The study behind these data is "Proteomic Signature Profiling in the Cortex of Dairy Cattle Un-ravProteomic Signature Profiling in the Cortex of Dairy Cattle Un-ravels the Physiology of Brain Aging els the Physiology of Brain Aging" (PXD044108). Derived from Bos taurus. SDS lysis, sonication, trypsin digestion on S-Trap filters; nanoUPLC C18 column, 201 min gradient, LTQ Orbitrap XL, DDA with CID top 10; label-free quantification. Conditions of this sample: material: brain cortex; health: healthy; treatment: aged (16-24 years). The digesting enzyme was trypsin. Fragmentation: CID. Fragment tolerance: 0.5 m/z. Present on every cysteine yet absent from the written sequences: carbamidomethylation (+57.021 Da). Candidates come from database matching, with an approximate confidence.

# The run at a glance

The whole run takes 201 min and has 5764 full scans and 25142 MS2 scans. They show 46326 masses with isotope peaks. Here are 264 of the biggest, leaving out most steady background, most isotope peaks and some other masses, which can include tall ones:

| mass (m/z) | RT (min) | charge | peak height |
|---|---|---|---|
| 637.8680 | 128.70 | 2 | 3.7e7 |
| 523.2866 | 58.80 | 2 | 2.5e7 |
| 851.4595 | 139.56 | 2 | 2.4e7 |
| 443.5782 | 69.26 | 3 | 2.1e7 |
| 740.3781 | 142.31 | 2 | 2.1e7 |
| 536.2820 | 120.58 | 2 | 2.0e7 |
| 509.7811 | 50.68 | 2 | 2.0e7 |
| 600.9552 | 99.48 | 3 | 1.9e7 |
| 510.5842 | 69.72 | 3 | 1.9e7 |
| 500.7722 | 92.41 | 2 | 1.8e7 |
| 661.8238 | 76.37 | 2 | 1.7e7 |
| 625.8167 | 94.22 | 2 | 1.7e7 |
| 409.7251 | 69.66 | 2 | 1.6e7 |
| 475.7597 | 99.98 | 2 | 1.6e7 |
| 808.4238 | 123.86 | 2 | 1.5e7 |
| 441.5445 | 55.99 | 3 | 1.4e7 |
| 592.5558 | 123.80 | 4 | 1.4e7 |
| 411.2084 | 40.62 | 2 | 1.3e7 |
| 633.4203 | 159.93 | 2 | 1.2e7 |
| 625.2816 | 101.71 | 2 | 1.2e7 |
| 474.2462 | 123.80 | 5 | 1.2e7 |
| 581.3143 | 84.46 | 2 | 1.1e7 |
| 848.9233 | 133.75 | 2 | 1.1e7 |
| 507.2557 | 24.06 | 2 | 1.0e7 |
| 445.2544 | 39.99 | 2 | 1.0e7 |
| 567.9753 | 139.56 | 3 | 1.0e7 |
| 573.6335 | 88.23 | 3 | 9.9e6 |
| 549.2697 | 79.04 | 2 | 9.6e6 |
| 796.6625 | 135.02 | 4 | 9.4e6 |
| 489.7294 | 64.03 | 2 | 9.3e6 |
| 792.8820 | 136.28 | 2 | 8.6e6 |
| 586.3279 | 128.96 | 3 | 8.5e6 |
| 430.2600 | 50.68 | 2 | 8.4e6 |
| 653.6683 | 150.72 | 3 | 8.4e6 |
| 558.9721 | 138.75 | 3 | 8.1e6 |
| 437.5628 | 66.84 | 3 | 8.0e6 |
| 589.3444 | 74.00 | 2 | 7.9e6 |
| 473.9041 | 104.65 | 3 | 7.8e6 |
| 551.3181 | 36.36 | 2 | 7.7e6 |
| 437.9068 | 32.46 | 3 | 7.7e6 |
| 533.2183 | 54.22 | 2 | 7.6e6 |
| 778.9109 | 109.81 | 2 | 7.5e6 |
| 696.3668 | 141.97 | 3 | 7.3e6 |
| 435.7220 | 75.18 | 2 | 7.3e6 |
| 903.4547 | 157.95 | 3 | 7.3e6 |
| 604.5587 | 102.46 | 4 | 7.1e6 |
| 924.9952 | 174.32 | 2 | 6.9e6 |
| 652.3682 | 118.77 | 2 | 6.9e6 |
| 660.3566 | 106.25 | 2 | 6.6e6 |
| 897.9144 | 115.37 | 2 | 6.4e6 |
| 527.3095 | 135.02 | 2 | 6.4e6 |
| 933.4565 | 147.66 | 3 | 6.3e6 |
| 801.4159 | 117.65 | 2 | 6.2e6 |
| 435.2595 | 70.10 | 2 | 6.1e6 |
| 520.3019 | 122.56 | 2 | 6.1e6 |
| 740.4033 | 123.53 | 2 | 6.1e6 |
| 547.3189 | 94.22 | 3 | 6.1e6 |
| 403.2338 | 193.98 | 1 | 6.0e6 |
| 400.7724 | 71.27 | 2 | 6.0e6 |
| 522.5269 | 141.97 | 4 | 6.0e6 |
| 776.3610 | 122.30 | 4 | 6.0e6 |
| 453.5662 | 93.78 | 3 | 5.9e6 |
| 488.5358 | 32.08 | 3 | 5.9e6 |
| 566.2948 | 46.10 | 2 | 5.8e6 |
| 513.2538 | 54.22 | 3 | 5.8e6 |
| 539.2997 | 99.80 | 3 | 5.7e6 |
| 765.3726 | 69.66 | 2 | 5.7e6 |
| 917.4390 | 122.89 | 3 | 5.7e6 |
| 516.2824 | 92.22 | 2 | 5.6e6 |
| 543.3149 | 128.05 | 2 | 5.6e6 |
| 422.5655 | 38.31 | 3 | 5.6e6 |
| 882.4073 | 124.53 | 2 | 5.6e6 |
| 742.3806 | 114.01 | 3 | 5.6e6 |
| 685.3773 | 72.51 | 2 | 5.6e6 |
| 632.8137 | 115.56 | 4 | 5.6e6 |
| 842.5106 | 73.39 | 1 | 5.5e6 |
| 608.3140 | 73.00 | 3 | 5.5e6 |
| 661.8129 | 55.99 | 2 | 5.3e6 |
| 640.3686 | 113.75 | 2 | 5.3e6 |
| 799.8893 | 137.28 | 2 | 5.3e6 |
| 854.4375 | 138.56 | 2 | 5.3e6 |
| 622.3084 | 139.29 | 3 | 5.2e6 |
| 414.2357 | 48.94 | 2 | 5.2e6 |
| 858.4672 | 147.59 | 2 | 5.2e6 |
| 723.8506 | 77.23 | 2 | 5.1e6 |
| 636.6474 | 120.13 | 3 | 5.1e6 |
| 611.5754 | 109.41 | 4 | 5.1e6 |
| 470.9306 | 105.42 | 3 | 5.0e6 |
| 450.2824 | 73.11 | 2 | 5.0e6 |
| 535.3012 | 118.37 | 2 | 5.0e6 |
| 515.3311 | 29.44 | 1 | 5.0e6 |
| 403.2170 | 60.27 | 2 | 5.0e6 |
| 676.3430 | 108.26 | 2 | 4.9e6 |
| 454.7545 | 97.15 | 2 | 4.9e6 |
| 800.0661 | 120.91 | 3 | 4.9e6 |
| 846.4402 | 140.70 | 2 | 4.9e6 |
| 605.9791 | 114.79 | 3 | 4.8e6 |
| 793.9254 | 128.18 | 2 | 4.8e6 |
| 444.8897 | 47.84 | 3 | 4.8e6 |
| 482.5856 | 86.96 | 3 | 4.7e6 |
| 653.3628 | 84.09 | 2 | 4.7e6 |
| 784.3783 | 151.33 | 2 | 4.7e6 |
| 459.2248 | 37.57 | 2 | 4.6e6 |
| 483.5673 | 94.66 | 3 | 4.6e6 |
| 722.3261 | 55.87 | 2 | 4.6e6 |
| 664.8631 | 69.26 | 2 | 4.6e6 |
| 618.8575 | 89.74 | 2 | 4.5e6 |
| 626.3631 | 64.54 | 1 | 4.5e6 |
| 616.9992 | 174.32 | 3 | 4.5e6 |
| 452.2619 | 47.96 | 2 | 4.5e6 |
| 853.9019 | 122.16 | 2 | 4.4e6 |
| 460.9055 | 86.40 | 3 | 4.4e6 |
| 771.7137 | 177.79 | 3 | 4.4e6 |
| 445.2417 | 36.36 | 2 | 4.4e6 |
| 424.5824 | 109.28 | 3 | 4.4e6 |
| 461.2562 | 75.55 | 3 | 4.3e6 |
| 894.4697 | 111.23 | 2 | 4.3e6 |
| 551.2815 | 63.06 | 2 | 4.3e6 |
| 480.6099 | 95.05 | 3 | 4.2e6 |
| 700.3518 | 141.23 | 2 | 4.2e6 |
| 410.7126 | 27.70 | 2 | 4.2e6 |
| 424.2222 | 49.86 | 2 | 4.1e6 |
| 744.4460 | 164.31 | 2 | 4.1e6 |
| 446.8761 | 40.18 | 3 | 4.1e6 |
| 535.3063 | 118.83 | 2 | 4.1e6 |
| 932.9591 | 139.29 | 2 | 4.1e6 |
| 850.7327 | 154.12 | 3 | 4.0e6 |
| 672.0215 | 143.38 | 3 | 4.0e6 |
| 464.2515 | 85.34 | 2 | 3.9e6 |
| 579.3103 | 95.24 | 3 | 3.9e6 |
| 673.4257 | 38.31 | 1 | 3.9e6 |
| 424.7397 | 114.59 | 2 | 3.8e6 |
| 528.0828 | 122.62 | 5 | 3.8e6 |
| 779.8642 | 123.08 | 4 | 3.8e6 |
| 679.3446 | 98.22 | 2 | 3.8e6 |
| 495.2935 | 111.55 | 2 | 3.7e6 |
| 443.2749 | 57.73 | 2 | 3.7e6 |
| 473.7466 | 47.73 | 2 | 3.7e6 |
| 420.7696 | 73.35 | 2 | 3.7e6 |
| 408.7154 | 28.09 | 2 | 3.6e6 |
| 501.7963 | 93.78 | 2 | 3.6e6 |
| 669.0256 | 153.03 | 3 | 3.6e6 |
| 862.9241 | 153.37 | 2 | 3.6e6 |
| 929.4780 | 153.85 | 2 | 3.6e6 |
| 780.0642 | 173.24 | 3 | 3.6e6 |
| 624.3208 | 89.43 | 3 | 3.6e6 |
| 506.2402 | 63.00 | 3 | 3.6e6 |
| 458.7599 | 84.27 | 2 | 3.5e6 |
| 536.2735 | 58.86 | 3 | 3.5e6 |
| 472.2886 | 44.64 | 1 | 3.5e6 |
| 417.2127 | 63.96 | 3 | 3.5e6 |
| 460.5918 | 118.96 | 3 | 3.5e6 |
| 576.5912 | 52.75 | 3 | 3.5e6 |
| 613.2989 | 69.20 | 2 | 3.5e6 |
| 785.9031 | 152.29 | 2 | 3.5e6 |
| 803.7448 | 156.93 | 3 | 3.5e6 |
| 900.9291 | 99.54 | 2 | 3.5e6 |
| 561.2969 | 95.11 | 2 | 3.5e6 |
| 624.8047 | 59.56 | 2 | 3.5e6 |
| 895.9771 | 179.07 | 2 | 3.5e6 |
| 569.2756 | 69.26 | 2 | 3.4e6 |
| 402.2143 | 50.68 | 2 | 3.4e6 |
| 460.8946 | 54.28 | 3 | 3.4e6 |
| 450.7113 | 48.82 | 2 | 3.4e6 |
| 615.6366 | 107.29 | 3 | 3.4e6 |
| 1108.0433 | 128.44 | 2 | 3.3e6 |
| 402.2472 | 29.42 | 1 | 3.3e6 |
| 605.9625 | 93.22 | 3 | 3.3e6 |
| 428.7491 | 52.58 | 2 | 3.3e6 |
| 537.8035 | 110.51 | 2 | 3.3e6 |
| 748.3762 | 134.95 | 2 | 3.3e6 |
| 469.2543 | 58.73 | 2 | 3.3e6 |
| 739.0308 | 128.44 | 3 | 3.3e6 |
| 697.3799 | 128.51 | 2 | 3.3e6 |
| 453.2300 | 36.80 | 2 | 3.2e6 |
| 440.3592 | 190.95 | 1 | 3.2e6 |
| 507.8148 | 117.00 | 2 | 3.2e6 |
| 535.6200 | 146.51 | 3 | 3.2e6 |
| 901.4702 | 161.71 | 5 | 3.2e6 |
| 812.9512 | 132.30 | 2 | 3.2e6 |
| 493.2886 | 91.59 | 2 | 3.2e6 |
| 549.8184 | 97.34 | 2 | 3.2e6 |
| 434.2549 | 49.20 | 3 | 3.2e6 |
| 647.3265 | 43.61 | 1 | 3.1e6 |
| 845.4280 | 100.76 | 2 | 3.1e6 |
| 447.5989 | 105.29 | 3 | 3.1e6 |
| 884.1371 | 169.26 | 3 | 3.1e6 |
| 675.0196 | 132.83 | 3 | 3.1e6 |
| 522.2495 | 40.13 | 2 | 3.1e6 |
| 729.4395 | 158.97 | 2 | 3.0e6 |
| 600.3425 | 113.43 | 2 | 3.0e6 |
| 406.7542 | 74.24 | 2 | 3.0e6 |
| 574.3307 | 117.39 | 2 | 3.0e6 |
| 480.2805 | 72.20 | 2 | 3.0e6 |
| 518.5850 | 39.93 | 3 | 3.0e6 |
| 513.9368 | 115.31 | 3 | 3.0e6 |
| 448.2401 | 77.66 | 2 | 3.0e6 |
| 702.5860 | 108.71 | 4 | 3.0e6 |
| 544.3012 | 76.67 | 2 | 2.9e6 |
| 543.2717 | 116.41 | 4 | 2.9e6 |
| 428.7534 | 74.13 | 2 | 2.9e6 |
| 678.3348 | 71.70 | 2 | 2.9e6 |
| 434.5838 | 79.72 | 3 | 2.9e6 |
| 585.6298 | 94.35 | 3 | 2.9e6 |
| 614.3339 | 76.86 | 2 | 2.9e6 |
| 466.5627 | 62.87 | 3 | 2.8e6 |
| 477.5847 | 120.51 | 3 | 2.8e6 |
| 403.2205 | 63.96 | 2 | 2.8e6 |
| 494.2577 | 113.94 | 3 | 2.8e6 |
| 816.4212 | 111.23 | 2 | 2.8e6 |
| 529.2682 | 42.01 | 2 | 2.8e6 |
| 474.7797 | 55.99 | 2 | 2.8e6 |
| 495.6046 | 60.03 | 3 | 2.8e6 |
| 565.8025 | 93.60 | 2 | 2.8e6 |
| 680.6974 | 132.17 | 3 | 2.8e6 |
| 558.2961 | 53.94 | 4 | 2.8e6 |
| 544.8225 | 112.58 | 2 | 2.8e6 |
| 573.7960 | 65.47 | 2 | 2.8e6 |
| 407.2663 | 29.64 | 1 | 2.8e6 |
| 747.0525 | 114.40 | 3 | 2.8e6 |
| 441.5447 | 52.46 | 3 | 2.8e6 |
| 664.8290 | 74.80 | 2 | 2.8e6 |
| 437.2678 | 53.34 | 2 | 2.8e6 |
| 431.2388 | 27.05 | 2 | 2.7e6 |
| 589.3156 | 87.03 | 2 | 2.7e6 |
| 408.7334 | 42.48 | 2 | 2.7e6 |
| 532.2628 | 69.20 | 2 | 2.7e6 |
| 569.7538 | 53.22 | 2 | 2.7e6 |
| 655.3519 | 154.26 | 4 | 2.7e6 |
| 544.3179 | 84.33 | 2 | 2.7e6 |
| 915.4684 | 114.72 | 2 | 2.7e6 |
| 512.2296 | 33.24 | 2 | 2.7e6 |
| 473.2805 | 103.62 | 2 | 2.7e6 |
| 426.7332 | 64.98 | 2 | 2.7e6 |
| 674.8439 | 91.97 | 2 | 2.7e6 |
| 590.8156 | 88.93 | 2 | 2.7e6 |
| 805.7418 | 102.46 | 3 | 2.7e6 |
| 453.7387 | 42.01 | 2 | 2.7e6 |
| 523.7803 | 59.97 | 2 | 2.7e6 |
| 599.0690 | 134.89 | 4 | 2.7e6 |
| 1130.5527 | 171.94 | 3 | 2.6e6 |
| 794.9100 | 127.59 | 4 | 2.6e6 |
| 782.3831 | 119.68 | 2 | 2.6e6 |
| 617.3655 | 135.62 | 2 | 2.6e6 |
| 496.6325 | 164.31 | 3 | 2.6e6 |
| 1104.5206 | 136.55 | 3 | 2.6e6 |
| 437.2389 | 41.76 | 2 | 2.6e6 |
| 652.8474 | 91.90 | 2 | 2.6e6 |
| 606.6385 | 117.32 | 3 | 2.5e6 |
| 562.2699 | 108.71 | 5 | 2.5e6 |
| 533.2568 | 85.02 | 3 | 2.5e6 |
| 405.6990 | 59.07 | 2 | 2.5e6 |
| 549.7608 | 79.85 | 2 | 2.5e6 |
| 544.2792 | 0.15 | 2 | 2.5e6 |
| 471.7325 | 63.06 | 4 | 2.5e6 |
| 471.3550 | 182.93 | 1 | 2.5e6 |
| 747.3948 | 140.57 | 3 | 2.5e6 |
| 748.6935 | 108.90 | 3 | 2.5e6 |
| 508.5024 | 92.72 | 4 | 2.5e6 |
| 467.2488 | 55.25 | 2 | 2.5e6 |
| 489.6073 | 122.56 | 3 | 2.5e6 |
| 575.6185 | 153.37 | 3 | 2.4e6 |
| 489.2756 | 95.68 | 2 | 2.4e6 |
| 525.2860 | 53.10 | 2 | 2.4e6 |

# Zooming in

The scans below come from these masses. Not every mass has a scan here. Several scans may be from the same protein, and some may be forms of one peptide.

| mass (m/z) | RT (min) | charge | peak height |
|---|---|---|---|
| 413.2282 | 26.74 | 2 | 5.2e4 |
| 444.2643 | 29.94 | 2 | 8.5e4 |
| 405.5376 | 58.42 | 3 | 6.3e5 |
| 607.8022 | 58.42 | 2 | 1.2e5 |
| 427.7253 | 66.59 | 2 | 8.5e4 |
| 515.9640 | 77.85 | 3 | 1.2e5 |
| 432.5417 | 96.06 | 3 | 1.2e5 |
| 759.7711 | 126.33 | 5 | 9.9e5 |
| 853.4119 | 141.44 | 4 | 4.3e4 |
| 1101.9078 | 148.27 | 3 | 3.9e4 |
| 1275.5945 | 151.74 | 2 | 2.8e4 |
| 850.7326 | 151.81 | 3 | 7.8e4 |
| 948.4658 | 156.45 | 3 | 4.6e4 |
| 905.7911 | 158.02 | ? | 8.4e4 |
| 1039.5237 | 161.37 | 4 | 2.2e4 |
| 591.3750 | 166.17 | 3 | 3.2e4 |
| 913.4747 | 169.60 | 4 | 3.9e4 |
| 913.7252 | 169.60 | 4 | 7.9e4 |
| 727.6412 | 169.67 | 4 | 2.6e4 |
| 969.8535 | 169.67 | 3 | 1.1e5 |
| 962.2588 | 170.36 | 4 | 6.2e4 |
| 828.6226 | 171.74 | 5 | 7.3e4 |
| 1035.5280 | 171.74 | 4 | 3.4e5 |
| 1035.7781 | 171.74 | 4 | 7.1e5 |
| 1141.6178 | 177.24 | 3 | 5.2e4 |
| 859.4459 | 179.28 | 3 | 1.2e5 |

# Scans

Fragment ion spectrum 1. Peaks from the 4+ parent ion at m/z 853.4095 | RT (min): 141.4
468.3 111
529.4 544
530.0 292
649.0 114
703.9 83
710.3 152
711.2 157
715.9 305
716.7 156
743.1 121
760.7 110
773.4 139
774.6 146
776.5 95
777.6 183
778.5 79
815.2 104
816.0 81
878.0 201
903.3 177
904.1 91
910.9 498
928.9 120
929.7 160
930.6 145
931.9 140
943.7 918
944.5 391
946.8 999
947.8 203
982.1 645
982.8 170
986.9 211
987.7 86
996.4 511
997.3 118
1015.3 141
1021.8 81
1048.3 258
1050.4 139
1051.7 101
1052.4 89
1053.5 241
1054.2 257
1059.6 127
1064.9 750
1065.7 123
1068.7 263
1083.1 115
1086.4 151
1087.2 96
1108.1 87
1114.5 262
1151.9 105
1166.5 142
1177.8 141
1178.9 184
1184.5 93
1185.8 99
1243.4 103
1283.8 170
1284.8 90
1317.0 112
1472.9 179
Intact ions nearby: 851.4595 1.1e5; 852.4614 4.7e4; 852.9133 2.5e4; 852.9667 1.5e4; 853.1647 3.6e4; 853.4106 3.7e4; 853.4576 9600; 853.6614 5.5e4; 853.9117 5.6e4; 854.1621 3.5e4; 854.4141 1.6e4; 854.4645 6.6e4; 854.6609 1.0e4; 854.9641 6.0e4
Marked peaks: y17 2+ 946.8, y19 2+ 1064.9, y26 3+ or b18-H2O 2+ 982.1, y9 2+ 529.4, y18 2+ 996.4, y12 2+ 715.9, y20 2+ 1114.5, y21 2+ 1178.9, y16 2+ 903.3, y11-H2O or b11 1283.8, b10-H2O 1166.5, b21 2+ 1177.8, y13 2+ 773.4, y23 2+ 1317.0, b4 468.3, y22 2+ 1243.4, b10 1184.5
Sequences that fit:
1. HACVPVDFEEVHVSSTADEEDIRNAIMAIR - 99%

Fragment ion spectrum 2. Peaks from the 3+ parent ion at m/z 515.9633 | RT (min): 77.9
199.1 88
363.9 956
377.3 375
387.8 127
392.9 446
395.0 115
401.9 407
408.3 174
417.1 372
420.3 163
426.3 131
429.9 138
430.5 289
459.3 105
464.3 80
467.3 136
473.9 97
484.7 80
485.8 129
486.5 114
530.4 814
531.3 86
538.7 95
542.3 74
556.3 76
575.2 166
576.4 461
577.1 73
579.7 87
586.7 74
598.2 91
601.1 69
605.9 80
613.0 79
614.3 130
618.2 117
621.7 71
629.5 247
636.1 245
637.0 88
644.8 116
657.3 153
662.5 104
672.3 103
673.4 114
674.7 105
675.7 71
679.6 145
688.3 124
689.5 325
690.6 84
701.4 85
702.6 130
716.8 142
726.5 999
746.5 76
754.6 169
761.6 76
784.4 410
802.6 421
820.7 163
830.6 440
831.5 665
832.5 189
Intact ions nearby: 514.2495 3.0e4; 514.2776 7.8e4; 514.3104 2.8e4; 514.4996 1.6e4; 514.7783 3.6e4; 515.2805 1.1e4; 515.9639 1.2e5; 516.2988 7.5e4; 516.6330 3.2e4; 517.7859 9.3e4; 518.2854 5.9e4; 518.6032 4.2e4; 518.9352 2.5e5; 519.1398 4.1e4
Marked peaks: y6 726.5, y6 2+ 363.9, y4 530.4, y10 2+ 576.4, b7-H2O 2+ 401.9, b3-H2O or b10 3+ 377.3, b6-H2O 689.5, y5 629.5, y7 2+ 420.3, b8 2+ 459.3, y4 13C 531.3, b6-H2O 13C 690.6, a4 464.3, y8 2+ 484.7, b11-H2O 2+ 613.0
Sequences that fit:
1. EQHPSKIPVIIER - 99%

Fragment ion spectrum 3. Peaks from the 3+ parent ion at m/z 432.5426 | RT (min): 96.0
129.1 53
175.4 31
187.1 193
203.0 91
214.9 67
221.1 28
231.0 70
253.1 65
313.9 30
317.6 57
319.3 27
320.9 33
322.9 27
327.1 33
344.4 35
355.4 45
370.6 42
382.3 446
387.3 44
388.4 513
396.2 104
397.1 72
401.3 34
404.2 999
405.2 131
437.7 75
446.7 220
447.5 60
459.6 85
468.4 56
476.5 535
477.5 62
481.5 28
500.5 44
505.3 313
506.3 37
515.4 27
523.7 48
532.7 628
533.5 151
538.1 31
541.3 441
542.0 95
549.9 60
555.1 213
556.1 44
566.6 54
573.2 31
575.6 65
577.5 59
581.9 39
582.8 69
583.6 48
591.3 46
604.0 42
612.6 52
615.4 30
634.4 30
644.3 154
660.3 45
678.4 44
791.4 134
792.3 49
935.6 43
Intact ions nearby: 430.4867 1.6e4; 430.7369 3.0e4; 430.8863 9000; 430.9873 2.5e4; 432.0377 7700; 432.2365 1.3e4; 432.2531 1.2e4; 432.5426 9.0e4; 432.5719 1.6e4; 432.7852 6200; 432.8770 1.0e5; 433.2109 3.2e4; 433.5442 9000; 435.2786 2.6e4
Marked peaks: y3 404.2, y8 2+ 541.3, y4 505.3, b7 2+ 446.7, a2 187.1, b5 644.3, b6 791.4, y3 13C 405.2, b6 2+ 396.2, y3 2+ 203.0, y4 2+ 253.1, y1-H2O 129.1, b6 13C 792.3, y4 13C 506.3
Sequences that fit:
1. DVKWDFTPCK - 85%
2. KQFQQMENSR - 10%

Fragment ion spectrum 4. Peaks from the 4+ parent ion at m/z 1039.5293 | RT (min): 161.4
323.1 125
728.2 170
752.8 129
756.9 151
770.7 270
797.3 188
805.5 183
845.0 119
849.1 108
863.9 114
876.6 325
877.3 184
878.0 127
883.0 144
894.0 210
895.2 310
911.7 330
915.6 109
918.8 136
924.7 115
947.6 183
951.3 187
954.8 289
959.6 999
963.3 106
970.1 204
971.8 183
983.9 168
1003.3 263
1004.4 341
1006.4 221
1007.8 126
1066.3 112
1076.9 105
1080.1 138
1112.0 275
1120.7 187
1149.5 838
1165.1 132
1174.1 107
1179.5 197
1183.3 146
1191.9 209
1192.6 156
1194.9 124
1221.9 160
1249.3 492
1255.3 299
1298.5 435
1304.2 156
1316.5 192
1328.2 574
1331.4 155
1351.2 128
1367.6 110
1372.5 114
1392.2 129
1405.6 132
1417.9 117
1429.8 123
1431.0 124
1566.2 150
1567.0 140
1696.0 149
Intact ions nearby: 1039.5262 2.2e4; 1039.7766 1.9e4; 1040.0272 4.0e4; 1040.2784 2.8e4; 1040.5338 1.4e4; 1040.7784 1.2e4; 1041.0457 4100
Marked peaks: b33 3+ 1149.5, y8 911.7, b9 876.6, b36 3+ 1255.3, b24 2+ 1316.5, b11 1120.7, b37 3+ 1304.2, b24 3+ 878.0, b10 1007.8, b27 2+ 1431.0, y22 2+ 1174.1
Sequences that fit:
1. AALPSHVVTMLDNFPTNLHPM(+15.99)SQLSAAVTALNSESTFAR - 50%
2. AALPSHVVTM(+15.99)LDNFPTNLHPMSQLSAAVTALNSESTFAR - 20%

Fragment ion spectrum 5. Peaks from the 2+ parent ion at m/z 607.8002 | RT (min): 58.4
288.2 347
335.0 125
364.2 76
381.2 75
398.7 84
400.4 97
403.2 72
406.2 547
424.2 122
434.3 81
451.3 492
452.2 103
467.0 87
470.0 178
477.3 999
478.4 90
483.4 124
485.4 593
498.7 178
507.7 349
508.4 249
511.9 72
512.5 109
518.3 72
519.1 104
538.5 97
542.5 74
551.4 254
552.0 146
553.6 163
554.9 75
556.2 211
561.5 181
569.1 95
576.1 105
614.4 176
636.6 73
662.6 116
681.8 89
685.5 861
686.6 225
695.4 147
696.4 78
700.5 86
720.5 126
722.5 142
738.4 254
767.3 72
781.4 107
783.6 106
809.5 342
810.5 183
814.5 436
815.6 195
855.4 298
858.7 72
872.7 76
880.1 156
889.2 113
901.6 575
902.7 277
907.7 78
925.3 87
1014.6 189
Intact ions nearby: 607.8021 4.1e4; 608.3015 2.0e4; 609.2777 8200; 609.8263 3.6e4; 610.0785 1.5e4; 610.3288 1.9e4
Marked peaks: y4 477.3, y6 685.5, y8 901.6, y3 406.2, y8 2+ 451.3, y7 814.5, y9 2+ 507.7, b8 809.5, y8 13C 902.7, y10 2+ 551.4, b7 738.4, y6 13C 686.6, y7 13C 815.6, y9 1014.6, b8 13C 810.5, y5 614.4, b7-H2O 720.5, y4 13C 478.4, y10-H2O 2+ 542.5
Sequences that fit:
1. LSLSEAHAACR - 99%

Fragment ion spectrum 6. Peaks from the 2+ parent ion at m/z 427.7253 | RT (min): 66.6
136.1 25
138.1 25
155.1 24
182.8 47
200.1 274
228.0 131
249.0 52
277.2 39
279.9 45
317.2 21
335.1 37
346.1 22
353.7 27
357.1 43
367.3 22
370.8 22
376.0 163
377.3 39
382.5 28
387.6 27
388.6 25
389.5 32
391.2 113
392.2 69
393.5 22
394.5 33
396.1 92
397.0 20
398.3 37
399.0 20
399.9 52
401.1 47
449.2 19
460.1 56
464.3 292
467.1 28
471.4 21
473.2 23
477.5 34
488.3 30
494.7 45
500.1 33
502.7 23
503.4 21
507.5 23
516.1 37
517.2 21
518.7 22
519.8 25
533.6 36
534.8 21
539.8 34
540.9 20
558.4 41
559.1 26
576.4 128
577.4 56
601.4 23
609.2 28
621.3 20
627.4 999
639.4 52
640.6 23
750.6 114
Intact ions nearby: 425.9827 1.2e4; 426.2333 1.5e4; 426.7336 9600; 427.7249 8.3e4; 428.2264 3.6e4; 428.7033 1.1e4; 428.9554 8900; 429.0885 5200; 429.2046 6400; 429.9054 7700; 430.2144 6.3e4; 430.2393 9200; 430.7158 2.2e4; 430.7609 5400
Marked peaks: y5 627.4, y4 464.3, a2 200.1, b2 228.0, b3 391.2, b4 488.3, Y immonium 136.1, y3 367.3
Sequences that fit:
1. NLYPGYK - 40%

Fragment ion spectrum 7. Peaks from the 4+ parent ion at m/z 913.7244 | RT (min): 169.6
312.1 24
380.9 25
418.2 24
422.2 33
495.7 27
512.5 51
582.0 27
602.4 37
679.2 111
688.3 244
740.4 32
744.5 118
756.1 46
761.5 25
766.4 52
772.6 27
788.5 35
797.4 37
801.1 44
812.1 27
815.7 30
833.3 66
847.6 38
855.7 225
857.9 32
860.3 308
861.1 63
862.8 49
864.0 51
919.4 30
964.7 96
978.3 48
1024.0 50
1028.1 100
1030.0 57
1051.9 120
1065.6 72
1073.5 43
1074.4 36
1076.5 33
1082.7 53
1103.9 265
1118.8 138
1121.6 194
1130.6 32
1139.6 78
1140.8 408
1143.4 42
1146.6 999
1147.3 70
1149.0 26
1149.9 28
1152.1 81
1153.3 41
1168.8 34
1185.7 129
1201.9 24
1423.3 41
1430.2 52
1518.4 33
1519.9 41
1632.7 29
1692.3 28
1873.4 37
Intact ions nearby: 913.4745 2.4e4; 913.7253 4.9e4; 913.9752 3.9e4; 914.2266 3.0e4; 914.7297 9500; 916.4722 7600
Marked peaks: y31 3+ 1146.6, y31-H2O 3+ 1140.8, y30 3+ 1103.9, y13 2+ 688.3, y21 2+ 1121.6, y22 2+ 1185.7, y28 3+ 1028.1, y18 2+ 964.7, b19 2+ 1082.7, b19-H2O 2+ 1073.5, b7-H2O 847.6, y7 788.5, y16 2+ 857.9, y9 2+ 495.7
Sequences that fit:
1. TIQNNFFDSSKQEAIDVLLLGNTLN(+0.98)SDLADKAR - 35%
2. TIQNNFFDSSKQEAIDVLLLGN(+0.98)TLNSDLADKAR - 25%
3. TIQNNFFDSSKQ(+0.98)EAIDVLLLGNTLNSDLADKAR - 10%
4. TIQNNFFDSSKQEAIDVLLLGNTLNSDLADKAR as its M+1 isotope - 5%

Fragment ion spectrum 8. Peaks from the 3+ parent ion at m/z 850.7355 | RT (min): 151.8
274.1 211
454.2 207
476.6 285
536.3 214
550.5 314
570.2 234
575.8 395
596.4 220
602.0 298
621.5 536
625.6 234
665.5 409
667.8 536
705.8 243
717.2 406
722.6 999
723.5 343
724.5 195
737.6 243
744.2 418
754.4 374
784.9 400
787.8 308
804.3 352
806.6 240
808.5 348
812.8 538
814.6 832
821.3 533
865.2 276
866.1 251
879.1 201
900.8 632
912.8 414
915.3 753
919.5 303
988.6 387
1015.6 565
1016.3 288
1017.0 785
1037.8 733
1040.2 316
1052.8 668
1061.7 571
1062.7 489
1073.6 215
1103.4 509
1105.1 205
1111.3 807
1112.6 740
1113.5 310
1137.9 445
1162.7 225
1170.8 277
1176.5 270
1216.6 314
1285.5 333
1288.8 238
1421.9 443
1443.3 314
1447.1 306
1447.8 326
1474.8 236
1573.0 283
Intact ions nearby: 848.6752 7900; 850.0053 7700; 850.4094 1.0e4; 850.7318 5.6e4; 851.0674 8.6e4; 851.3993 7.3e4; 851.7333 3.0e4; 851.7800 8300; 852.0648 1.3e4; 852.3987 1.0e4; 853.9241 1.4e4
Marked peaks: y6 722.6, b19 2+ 1111.3, b18 2+ 1061.7, y9 1015.6, b5 621.5, y18 3+ or b11 2+ 667.8, y6 13C 723.5, b12 1447.8, b4 550.5, b15 2+ 865.2, b9 1176.5, y14 1474.8
Sequences that fit:
1. DRYDAFCFTSALSGHVFFVPGR as its M+1 isotope - 90%

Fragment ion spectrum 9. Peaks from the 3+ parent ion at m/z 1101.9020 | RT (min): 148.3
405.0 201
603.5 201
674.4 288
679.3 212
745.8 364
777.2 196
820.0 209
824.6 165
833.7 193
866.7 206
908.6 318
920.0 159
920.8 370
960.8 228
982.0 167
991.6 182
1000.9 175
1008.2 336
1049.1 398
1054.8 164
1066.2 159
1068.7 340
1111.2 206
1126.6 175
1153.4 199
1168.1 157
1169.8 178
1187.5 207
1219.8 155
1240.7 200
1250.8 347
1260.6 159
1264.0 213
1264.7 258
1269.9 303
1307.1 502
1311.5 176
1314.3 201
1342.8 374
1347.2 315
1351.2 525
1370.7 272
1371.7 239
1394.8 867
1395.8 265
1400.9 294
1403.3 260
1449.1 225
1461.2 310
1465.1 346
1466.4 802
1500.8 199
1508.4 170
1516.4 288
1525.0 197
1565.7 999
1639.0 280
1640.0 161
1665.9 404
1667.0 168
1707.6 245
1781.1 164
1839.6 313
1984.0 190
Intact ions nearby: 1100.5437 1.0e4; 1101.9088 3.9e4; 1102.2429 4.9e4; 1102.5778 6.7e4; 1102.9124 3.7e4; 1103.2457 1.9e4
Marked peaks: b31 2+ 1565.7, b27 2+ 1394.8, b26 2+ 1351.2, b25-H2O 2+ 1307.1, b16 1665.9, y8 745.8, b21 2+ 1068.7, y9 908.6, y12 1269.9, y7 674.4, y16 1639.0, y16 2+ 820.0, y6 603.5, y15 1525.0, b15 2+ 777.2, b16 2+ 833.7, b16 13C 1667.0, b16-H2O 2+ 824.6, y16 13C 1640.0, y18 2+ 920.0
Sequences that fit:
1. TVAIPSGENQINQISLNPTGTFLYAASGNAVR - 90%

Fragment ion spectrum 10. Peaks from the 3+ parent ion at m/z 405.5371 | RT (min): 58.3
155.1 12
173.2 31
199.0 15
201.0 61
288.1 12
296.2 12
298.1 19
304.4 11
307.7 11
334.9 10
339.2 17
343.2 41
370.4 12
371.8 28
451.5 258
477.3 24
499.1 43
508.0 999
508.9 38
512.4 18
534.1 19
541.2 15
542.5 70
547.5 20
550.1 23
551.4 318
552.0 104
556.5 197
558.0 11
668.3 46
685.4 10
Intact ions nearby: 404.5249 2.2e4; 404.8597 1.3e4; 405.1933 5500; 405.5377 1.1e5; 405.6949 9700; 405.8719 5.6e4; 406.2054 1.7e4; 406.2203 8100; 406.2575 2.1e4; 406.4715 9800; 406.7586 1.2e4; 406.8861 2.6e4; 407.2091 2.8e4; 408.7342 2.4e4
Same neutral mass as scan 5, at another charge and at about the same time. Shared peaks include scan 5's y4, y8 2+, y9 2+ and y10 2+.
Marked peaks: y9 2+ 508.0, y10 2+ 551.4, y8 2+ 451.5, b2 201.0, y6-NH3 668.3, y6 2+ 343.2, a2 173.2, y4 477.3
Sequences that fit:
1. LSLSEAHAACR - 99%

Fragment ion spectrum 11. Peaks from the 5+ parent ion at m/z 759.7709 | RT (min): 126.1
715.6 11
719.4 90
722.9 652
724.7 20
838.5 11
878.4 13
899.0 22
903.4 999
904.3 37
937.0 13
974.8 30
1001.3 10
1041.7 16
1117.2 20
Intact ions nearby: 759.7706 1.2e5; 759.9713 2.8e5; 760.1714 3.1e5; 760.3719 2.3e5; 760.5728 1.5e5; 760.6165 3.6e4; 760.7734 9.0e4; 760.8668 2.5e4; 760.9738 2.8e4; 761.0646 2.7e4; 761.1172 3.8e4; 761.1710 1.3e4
Marked peaks: y8 903.4, y8 13C 904.3
Sequences that fit:
1. ISSDLDGHPVPKQAFTDVATGSLGQGLGAACGM(+15.99)AYTGK as its M+1 isotope - 50%

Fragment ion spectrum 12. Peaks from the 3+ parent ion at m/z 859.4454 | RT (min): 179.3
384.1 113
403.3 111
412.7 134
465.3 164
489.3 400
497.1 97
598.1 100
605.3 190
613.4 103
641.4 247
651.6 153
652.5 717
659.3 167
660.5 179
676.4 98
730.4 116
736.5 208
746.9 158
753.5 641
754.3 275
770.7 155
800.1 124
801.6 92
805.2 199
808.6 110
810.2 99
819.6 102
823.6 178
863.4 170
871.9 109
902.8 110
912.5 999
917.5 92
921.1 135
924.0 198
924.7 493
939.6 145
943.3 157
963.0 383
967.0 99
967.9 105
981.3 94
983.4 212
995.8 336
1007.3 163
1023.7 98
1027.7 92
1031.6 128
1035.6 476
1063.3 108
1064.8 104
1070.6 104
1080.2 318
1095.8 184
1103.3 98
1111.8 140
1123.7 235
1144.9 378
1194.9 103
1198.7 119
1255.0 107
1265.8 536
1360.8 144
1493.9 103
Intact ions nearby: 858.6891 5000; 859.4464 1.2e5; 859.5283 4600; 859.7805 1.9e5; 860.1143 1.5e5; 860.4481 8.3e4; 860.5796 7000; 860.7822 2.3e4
Marked peaks: y5 652.5, y6 753.5, b14 1265.8, b10 924.7, b21-H2O 2+ 1035.6, y4 489.3, b20 2+ 963.0, b23 2+ 1144.9, b11 995.8, b22 2+ 1080.2, y6 13C 754.3, b7 641.4, b12 1123.7, y6-NH3 or b8-H2O 736.5, b18 2+ 863.4, y21 2+ 1111.8, y10 1198.7, b16 1493.9, b13 1194.9, b13 2+ 598.1
Sequences that fit:
1. IGIASQALGIAQAALDCAVTYAENR - 99%

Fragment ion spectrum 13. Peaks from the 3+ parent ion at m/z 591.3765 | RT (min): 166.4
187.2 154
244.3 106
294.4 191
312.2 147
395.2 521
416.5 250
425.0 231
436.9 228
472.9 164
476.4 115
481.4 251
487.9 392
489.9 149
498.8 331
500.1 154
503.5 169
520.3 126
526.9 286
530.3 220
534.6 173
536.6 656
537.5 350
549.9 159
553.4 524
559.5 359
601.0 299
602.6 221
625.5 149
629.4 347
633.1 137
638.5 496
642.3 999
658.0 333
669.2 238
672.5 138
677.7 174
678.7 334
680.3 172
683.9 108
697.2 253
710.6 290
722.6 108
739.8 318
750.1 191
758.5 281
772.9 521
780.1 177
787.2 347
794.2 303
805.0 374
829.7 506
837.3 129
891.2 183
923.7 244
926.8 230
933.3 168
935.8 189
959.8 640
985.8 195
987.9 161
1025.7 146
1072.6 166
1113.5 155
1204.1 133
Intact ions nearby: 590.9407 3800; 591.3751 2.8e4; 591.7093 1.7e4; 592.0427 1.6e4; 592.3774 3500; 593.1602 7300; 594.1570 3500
Marked peaks: none made
Sequences that fit: unassigned

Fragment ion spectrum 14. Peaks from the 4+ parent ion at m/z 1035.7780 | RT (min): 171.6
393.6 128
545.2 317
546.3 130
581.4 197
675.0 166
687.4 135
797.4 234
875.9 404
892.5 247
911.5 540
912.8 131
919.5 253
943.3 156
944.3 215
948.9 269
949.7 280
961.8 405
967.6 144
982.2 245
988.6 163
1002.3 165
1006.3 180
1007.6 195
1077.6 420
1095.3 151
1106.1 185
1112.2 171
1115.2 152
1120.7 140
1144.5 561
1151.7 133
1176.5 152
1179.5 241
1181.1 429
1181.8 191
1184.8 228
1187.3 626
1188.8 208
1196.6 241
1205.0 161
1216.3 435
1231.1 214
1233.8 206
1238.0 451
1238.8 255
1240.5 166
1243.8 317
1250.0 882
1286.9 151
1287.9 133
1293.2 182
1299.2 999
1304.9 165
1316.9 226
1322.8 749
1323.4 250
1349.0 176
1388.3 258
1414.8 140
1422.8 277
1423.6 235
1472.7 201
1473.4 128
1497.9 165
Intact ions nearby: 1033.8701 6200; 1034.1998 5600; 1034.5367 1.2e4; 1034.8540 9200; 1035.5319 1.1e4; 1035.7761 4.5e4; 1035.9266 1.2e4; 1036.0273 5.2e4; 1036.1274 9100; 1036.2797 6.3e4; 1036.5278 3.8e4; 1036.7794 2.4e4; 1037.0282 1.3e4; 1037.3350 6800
Marked peaks: b36 3+ 1250.0, b34 3+ or b22 2+ 1187.3, b21 2+ 1144.5, y8 911.5, b35 3+ 1216.3, b18 2+ 961.8, b27 2+ 1422.8, b27 3+ 948.9, y11 1196.6, y7 797.4, b28 2+ 1472.7, y5 581.4, b32 3+ 1115.2, b11 1120.7
Sequences that fit:
1. AALPSHVVTMLDNFPTNLHPMSQLSAAVTALNSESTFAR as its M+1 isotope - 50%
2. AALPSHVVTMLDNFPTN(+0.98)LHPMSQLSAAVTALNSESTFAR - 20%
3. AALPSHVVTMLDN(+0.98)FPTNLHPMSQLSAAVTALNSESTFAR - 10%
4. AALPSHVVTMLDNFPTNLHPMSQ(+0.98)LSAAVTALNSESTFAR - 5%

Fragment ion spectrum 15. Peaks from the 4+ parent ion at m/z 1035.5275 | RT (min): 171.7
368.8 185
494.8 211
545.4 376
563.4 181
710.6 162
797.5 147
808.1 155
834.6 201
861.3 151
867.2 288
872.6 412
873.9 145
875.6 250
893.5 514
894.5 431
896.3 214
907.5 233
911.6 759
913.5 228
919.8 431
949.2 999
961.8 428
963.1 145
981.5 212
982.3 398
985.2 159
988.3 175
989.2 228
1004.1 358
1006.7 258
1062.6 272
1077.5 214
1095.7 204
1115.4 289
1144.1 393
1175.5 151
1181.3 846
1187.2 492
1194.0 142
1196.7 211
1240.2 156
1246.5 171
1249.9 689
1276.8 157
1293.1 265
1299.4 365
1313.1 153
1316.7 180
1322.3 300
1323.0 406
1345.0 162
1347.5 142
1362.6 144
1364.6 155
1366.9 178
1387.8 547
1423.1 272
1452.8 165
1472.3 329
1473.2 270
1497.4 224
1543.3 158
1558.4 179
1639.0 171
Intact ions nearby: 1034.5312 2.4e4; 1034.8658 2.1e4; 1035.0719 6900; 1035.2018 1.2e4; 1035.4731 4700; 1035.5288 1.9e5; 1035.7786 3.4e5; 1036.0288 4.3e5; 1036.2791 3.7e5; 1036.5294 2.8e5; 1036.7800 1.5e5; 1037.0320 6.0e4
Marked peaks: b27 3+ 949.2, y8 911.6, b36 3+ 1249.9, b34 3+ or b22 2+ 1187.2, b18 2+ 961.8, b24 3+ 872.6, b21 2+ or b33 3+ 1144.1, b28 2+ 1472.3, y25 2+ 1322.3, b27 2+ 1423.1, y11 1196.7, y10 1095.7, b30 2+ 1558.4, y13 1366.9, y27 2+ 1452.8, y7 797.5
Sequences that fit:
1. AALPSHVVTMLDNFPTNLHPMSQLSAAVTALNSESTFAR - 90%

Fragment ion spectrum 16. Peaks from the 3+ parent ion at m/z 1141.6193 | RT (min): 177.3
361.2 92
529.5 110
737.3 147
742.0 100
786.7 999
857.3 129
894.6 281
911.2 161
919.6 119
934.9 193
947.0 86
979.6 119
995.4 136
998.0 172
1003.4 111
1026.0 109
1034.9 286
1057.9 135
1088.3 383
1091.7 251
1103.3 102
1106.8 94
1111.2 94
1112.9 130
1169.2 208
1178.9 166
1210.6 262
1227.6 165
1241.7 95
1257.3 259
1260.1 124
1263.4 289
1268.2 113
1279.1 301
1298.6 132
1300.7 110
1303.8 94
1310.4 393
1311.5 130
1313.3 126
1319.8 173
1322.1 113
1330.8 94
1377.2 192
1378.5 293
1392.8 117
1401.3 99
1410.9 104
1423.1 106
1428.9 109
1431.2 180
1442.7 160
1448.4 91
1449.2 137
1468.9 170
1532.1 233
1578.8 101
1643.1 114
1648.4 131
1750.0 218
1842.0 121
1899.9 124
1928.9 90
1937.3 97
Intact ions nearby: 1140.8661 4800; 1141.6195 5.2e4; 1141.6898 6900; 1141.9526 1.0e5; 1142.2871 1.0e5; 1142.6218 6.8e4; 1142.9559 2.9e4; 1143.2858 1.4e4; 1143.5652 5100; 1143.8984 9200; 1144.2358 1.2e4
Marked peaks: y7 786.7, b27-H2O 2+ 1310.4, y20 2+ 1034.9, y21 2+ 1091.7, b31 2+ 1532.1, b15 1468.9, y12-H2O or y24 2+ 1227.6, b19 2+ 911.2, b9 857.3, b13 1241.7, y3 361.2
Sequences that fit:
1. EATTLANGVLASLNLPAAIEDLSGDTVPQSILTK - 60%

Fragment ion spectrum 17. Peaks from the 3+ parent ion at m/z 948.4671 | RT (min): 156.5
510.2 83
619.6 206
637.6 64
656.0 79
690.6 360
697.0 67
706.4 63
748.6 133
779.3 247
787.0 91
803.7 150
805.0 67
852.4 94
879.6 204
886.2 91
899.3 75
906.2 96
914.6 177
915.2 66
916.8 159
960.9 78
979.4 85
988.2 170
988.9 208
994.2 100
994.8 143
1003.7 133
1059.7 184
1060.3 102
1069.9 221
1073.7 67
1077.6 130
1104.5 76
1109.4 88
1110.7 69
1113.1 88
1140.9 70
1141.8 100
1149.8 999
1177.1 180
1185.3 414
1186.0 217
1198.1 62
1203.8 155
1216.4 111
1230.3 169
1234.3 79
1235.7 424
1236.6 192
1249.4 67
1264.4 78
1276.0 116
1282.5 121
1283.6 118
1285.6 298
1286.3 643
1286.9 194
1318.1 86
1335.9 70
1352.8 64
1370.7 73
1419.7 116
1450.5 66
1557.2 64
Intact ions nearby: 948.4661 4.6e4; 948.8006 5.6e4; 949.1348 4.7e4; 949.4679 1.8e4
Marked peaks: y20 2+ 1149.8, y23 2+ 1286.3, y22 2+ 1235.7, y21 2+ 1185.3, y6 690.6, y14 2+ 779.3, y19 2+ 1069.9, y5 619.6, y17 2+ 914.6, y18 2+ 988.2, y8 916.8, y11 1203.8, y7 803.7, b20 2+ 1077.6, b24-H2O 2+ 1276.0, y16 2+ 886.2, b21 2+ 1113.1, y18-H2O 2+ 979.4, b23 2+ 1234.3, b21-H2O 2+ 1104.5, b17-H2O 2+ 899.3, y20-H2O 2+ 1140.9, b10 1073.7, y14 1557.2, b7 706.4
Sequences that fit:
1. NGTTTACYFGTIHTDSSLLLAEITEK - 99%

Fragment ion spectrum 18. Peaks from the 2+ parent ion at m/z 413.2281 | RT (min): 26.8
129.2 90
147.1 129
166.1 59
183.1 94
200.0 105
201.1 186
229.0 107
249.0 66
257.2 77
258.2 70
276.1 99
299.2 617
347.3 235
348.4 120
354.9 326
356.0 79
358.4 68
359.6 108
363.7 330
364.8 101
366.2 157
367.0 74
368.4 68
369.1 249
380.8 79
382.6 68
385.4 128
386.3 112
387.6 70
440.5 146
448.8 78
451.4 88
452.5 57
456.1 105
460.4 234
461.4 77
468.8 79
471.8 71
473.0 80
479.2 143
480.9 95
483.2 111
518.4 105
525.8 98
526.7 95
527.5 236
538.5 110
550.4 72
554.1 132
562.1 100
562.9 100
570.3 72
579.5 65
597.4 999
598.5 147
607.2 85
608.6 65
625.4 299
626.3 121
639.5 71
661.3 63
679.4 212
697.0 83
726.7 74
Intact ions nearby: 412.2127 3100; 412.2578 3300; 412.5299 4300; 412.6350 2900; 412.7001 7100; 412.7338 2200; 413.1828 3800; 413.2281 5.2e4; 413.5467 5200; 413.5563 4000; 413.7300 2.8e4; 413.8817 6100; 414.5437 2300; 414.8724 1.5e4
Marked peaks: y5 597.4, y5 2+ 299.2, y6 2+ 363.7, y6-H2O 2+ 354.9, y3 347.3, y4 460.4, b6 679.4, b3 366.2, y5 13C 598.5, y1 147.1, b2 229.0, y2 276.1, y1-H2O 129.2, b5 550.4, y5-H2O 579.5
Sequences that fit:
1. VEHLAEK - 90%

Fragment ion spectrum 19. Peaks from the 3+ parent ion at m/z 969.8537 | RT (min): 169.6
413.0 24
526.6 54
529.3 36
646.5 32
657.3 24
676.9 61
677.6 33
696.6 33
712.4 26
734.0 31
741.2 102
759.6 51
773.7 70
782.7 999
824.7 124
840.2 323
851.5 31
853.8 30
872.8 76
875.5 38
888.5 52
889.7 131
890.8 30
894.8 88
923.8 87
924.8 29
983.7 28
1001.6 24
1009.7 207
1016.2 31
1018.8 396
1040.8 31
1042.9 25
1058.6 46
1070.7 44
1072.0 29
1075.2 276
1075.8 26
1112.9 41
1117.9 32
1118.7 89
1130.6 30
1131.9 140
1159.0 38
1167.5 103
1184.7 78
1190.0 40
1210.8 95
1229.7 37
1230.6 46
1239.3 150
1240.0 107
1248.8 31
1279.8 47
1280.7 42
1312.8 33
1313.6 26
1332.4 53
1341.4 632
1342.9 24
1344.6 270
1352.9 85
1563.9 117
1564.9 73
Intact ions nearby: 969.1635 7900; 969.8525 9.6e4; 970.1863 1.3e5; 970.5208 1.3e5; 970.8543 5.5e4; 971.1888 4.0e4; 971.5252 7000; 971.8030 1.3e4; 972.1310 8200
Marked peaks: y15 2+ 782.7, y26 2+ 1341.4, y19 2+ 1018.8, y16 2+ 840.2, y20 2+ 1075.2, b13 1344.6, y19-H2O 2+ 1009.7, y24 2+ or b25-H2O 2+ 1239.3, y21 2+ 1131.9, y17 2+ 889.7, y8 824.7, y15 1563.9, y22 2+ 1167.5, y23 2+ 1210.8, y26 3+ 894.8, y9 923.8, y13 1352.9, y11 1184.7, b9 872.8, y15 13C 1564.9, y4 526.6, b8 759.6, y10 1070.7, b11-H2O 1112.9, b12 1229.7, y6 696.6, y25 2+ 1312.8, b7 646.5, y14 2+ 734.0, y9 13C 924.8, b10-H2O 983.7, b20 2+ 1042.9, y8 2+ 413.0, b10 1001.6
Sequences that fit:
1. IIGFGSALLEEVDPNPANFVGAGIIHTR - 99%

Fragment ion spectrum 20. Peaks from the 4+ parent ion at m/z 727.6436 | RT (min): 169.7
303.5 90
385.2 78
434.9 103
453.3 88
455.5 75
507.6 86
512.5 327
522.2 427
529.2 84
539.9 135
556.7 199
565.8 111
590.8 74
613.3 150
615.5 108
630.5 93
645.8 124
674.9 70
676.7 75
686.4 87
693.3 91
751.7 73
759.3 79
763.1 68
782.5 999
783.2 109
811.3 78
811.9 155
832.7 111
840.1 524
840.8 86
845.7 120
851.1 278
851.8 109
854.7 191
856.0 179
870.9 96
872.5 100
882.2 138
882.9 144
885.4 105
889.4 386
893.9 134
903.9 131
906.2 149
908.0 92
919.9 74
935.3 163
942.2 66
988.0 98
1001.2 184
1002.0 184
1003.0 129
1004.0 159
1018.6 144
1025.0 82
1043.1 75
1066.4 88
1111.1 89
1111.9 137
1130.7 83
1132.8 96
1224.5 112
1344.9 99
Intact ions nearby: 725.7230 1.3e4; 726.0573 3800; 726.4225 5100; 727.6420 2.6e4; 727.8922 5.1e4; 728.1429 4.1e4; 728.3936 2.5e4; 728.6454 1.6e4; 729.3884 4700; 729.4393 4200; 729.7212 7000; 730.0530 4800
Same neutral mass as scan 19, in a different charge state and at about the same time. Recurring here: that scan's b8, b9, y15 2+, y16 2+, y17 2+ and y19 2+.
Marked peaks: y15 2+ 782.5, y16 2+ 840.1, y15 3+ 522.2, y17 2+ 889.4, y19 2+ 1018.6, b9 872.5, b11 1130.7, b8 759.3, b18 2+ 919.9
Sequences that fit:
1. IIGFGSALLEEVDPNPANFVGAGIIHTR - 90%

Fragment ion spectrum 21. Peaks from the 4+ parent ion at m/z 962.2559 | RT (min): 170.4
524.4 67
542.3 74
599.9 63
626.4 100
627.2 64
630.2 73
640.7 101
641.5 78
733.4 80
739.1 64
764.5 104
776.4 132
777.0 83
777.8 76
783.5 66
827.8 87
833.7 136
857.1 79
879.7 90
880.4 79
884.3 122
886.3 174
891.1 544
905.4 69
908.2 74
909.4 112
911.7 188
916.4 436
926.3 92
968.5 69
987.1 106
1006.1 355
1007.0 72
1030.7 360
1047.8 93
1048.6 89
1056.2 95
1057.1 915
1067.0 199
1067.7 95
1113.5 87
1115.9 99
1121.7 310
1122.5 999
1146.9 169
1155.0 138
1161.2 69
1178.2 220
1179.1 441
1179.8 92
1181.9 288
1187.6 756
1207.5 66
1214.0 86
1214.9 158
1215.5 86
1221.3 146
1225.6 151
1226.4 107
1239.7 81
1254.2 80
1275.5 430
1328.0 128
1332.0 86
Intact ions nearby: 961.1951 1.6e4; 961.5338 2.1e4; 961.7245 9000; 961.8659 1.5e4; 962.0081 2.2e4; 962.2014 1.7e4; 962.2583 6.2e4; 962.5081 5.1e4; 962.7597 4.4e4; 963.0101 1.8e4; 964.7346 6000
Marked peaks: b21-H2O 2+ 1057.1, y33 3+ 1187.6, y24 2+ 1275.5, y19 2+ 1030.7, y31 3+ 1121.7, y21 2+ 1146.9, y23 2+ 1225.6, y18 2+ 987.1, y13 2+ 764.5, y25 2+ 1332.0
Sequences that fit:
1. LATPTYGDLN(+0.98)HLVSATMSGVTTSLRFPGQLNADLRK - 45%
2. LATPTYGDLNHLVSATMSGVTTSLRFPGQLNADLRK as its M+1 isotope - 40%

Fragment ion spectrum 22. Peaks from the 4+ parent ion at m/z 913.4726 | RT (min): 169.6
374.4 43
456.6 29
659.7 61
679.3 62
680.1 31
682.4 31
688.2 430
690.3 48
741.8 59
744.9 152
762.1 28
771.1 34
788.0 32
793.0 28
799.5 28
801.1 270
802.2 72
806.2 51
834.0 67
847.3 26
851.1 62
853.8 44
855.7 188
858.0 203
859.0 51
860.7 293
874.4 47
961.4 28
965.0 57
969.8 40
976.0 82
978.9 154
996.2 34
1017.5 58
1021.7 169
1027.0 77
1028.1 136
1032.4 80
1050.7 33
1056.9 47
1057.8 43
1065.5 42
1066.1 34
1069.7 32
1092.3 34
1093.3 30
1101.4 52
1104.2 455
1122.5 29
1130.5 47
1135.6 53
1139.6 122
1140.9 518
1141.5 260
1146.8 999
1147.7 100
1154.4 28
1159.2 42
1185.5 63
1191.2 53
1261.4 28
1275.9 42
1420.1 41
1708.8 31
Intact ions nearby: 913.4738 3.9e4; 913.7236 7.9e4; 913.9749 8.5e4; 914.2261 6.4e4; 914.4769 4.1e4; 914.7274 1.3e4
Marked peaks: y13 2+ 688.2, y15 2+ 801.1, y27 3+ 978.9, y14 2+ 744.9, b20 2+ 1139.6, y20 2+ 1056.9, y3 374.4, b10 1154.4
Sequences that fit:
1. TIQNNFFDSSKQEAIDVLLLGNTLNSDLADKAR - 99%

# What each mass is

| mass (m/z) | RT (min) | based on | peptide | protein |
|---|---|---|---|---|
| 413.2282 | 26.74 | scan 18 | VEHLAEK | ACTN2 |
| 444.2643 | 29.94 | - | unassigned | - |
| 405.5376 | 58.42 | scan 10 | LSLSEAHAACR | HAPLN2 |
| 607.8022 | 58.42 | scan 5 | LSLSEAHAACR | HAPLN2 |
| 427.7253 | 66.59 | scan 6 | NLYPGYK (only a guess) | GDA, if the peptide is right |
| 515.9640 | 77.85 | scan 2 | EQHPSKIPVIIER | MAP1LC3A |
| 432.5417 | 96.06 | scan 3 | DVKWDFTPCK | - |
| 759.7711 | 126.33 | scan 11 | ISSDLDGHPVPKQAFTDVATGSLGQGLGAACGM(+15.99)AYTGK as its M+1 isotope (uncertain) | a variant or close relative of TKT, if the peptide is right |
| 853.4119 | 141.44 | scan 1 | HACVPVDFEEVHVSSTADEEDIRNAIMAIR | IDH3G |
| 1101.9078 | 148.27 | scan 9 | TVAIPSGENQINQISLNPTGTFLYAASGNAVR | KIF21A |
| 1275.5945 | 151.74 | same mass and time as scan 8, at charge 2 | DRYDAFCFTSALSGHVFFVPGR as its M+1 isotope | HAPLN2 |
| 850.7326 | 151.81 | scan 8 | DRYDAFCFTSALSGHVFFVPGR as its M+1 isotope | HAPLN2 |
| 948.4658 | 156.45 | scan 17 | NGTTTACYFGTIHTDSSLLLAEITEK | GDA |
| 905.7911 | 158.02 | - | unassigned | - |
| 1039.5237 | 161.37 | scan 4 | AALPSHVVTMLDNFPTNLHPM(+15.99)SQLSAAVTALNSESTFAR (uncertain) | CS, if the peptide is right |
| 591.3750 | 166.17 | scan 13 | unassigned | - |
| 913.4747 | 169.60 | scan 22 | TIQNNFFDSSKQEAIDVLLLGNTLNSDLADKAR | SYNJ1 |
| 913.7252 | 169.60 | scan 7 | TIQNNFFDSSKQEAIDVLLLGNTLN(+0.98)SDLADKAR (only a guess) | SYNJ1, if the peptide is right |
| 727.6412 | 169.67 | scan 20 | IIGFGSALLEEVDPNPANFVGAGIIHTR | AP2A2 |
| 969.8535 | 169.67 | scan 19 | IIGFGSALLEEVDPNPANFVGAGIIHTR | AP2A2 |
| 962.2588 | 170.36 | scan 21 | LATPTYGDLN(+0.98)HLVSATMSGVTTSLRFPGQLNADLRK (uncertain) | TUBB3 |
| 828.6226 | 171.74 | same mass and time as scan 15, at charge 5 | AALPSHVVTMLDNFPTNLHPMSQLSAAVTALNSESTFAR | CS |
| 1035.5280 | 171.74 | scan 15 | AALPSHVVTMLDNFPTNLHPMSQLSAAVTALNSESTFAR | CS |
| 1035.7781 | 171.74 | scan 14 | AALPSHVVTMLDNFPTNLHPMSQLSAAVTALNSESTFAR as its M+1 isotope (modification uncertain) | CS |
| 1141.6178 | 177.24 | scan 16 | EATTLANGVLASLNLPAAIEDLSGDTVPQSILTK (uncertain) | PDCD6IP, if the peptide is right |
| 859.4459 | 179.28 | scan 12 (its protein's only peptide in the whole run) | IGIASQALGIAQAALDCAVTYAENR | ACADS (rests on one peptide) |

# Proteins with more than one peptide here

- Scans 5, 8 and 10: 2 peptides of Hyaluronan and proteoglycan link protein 2 (HAPLN2, Q0VD13). These scans cover residues 235-267 of its 340 residues.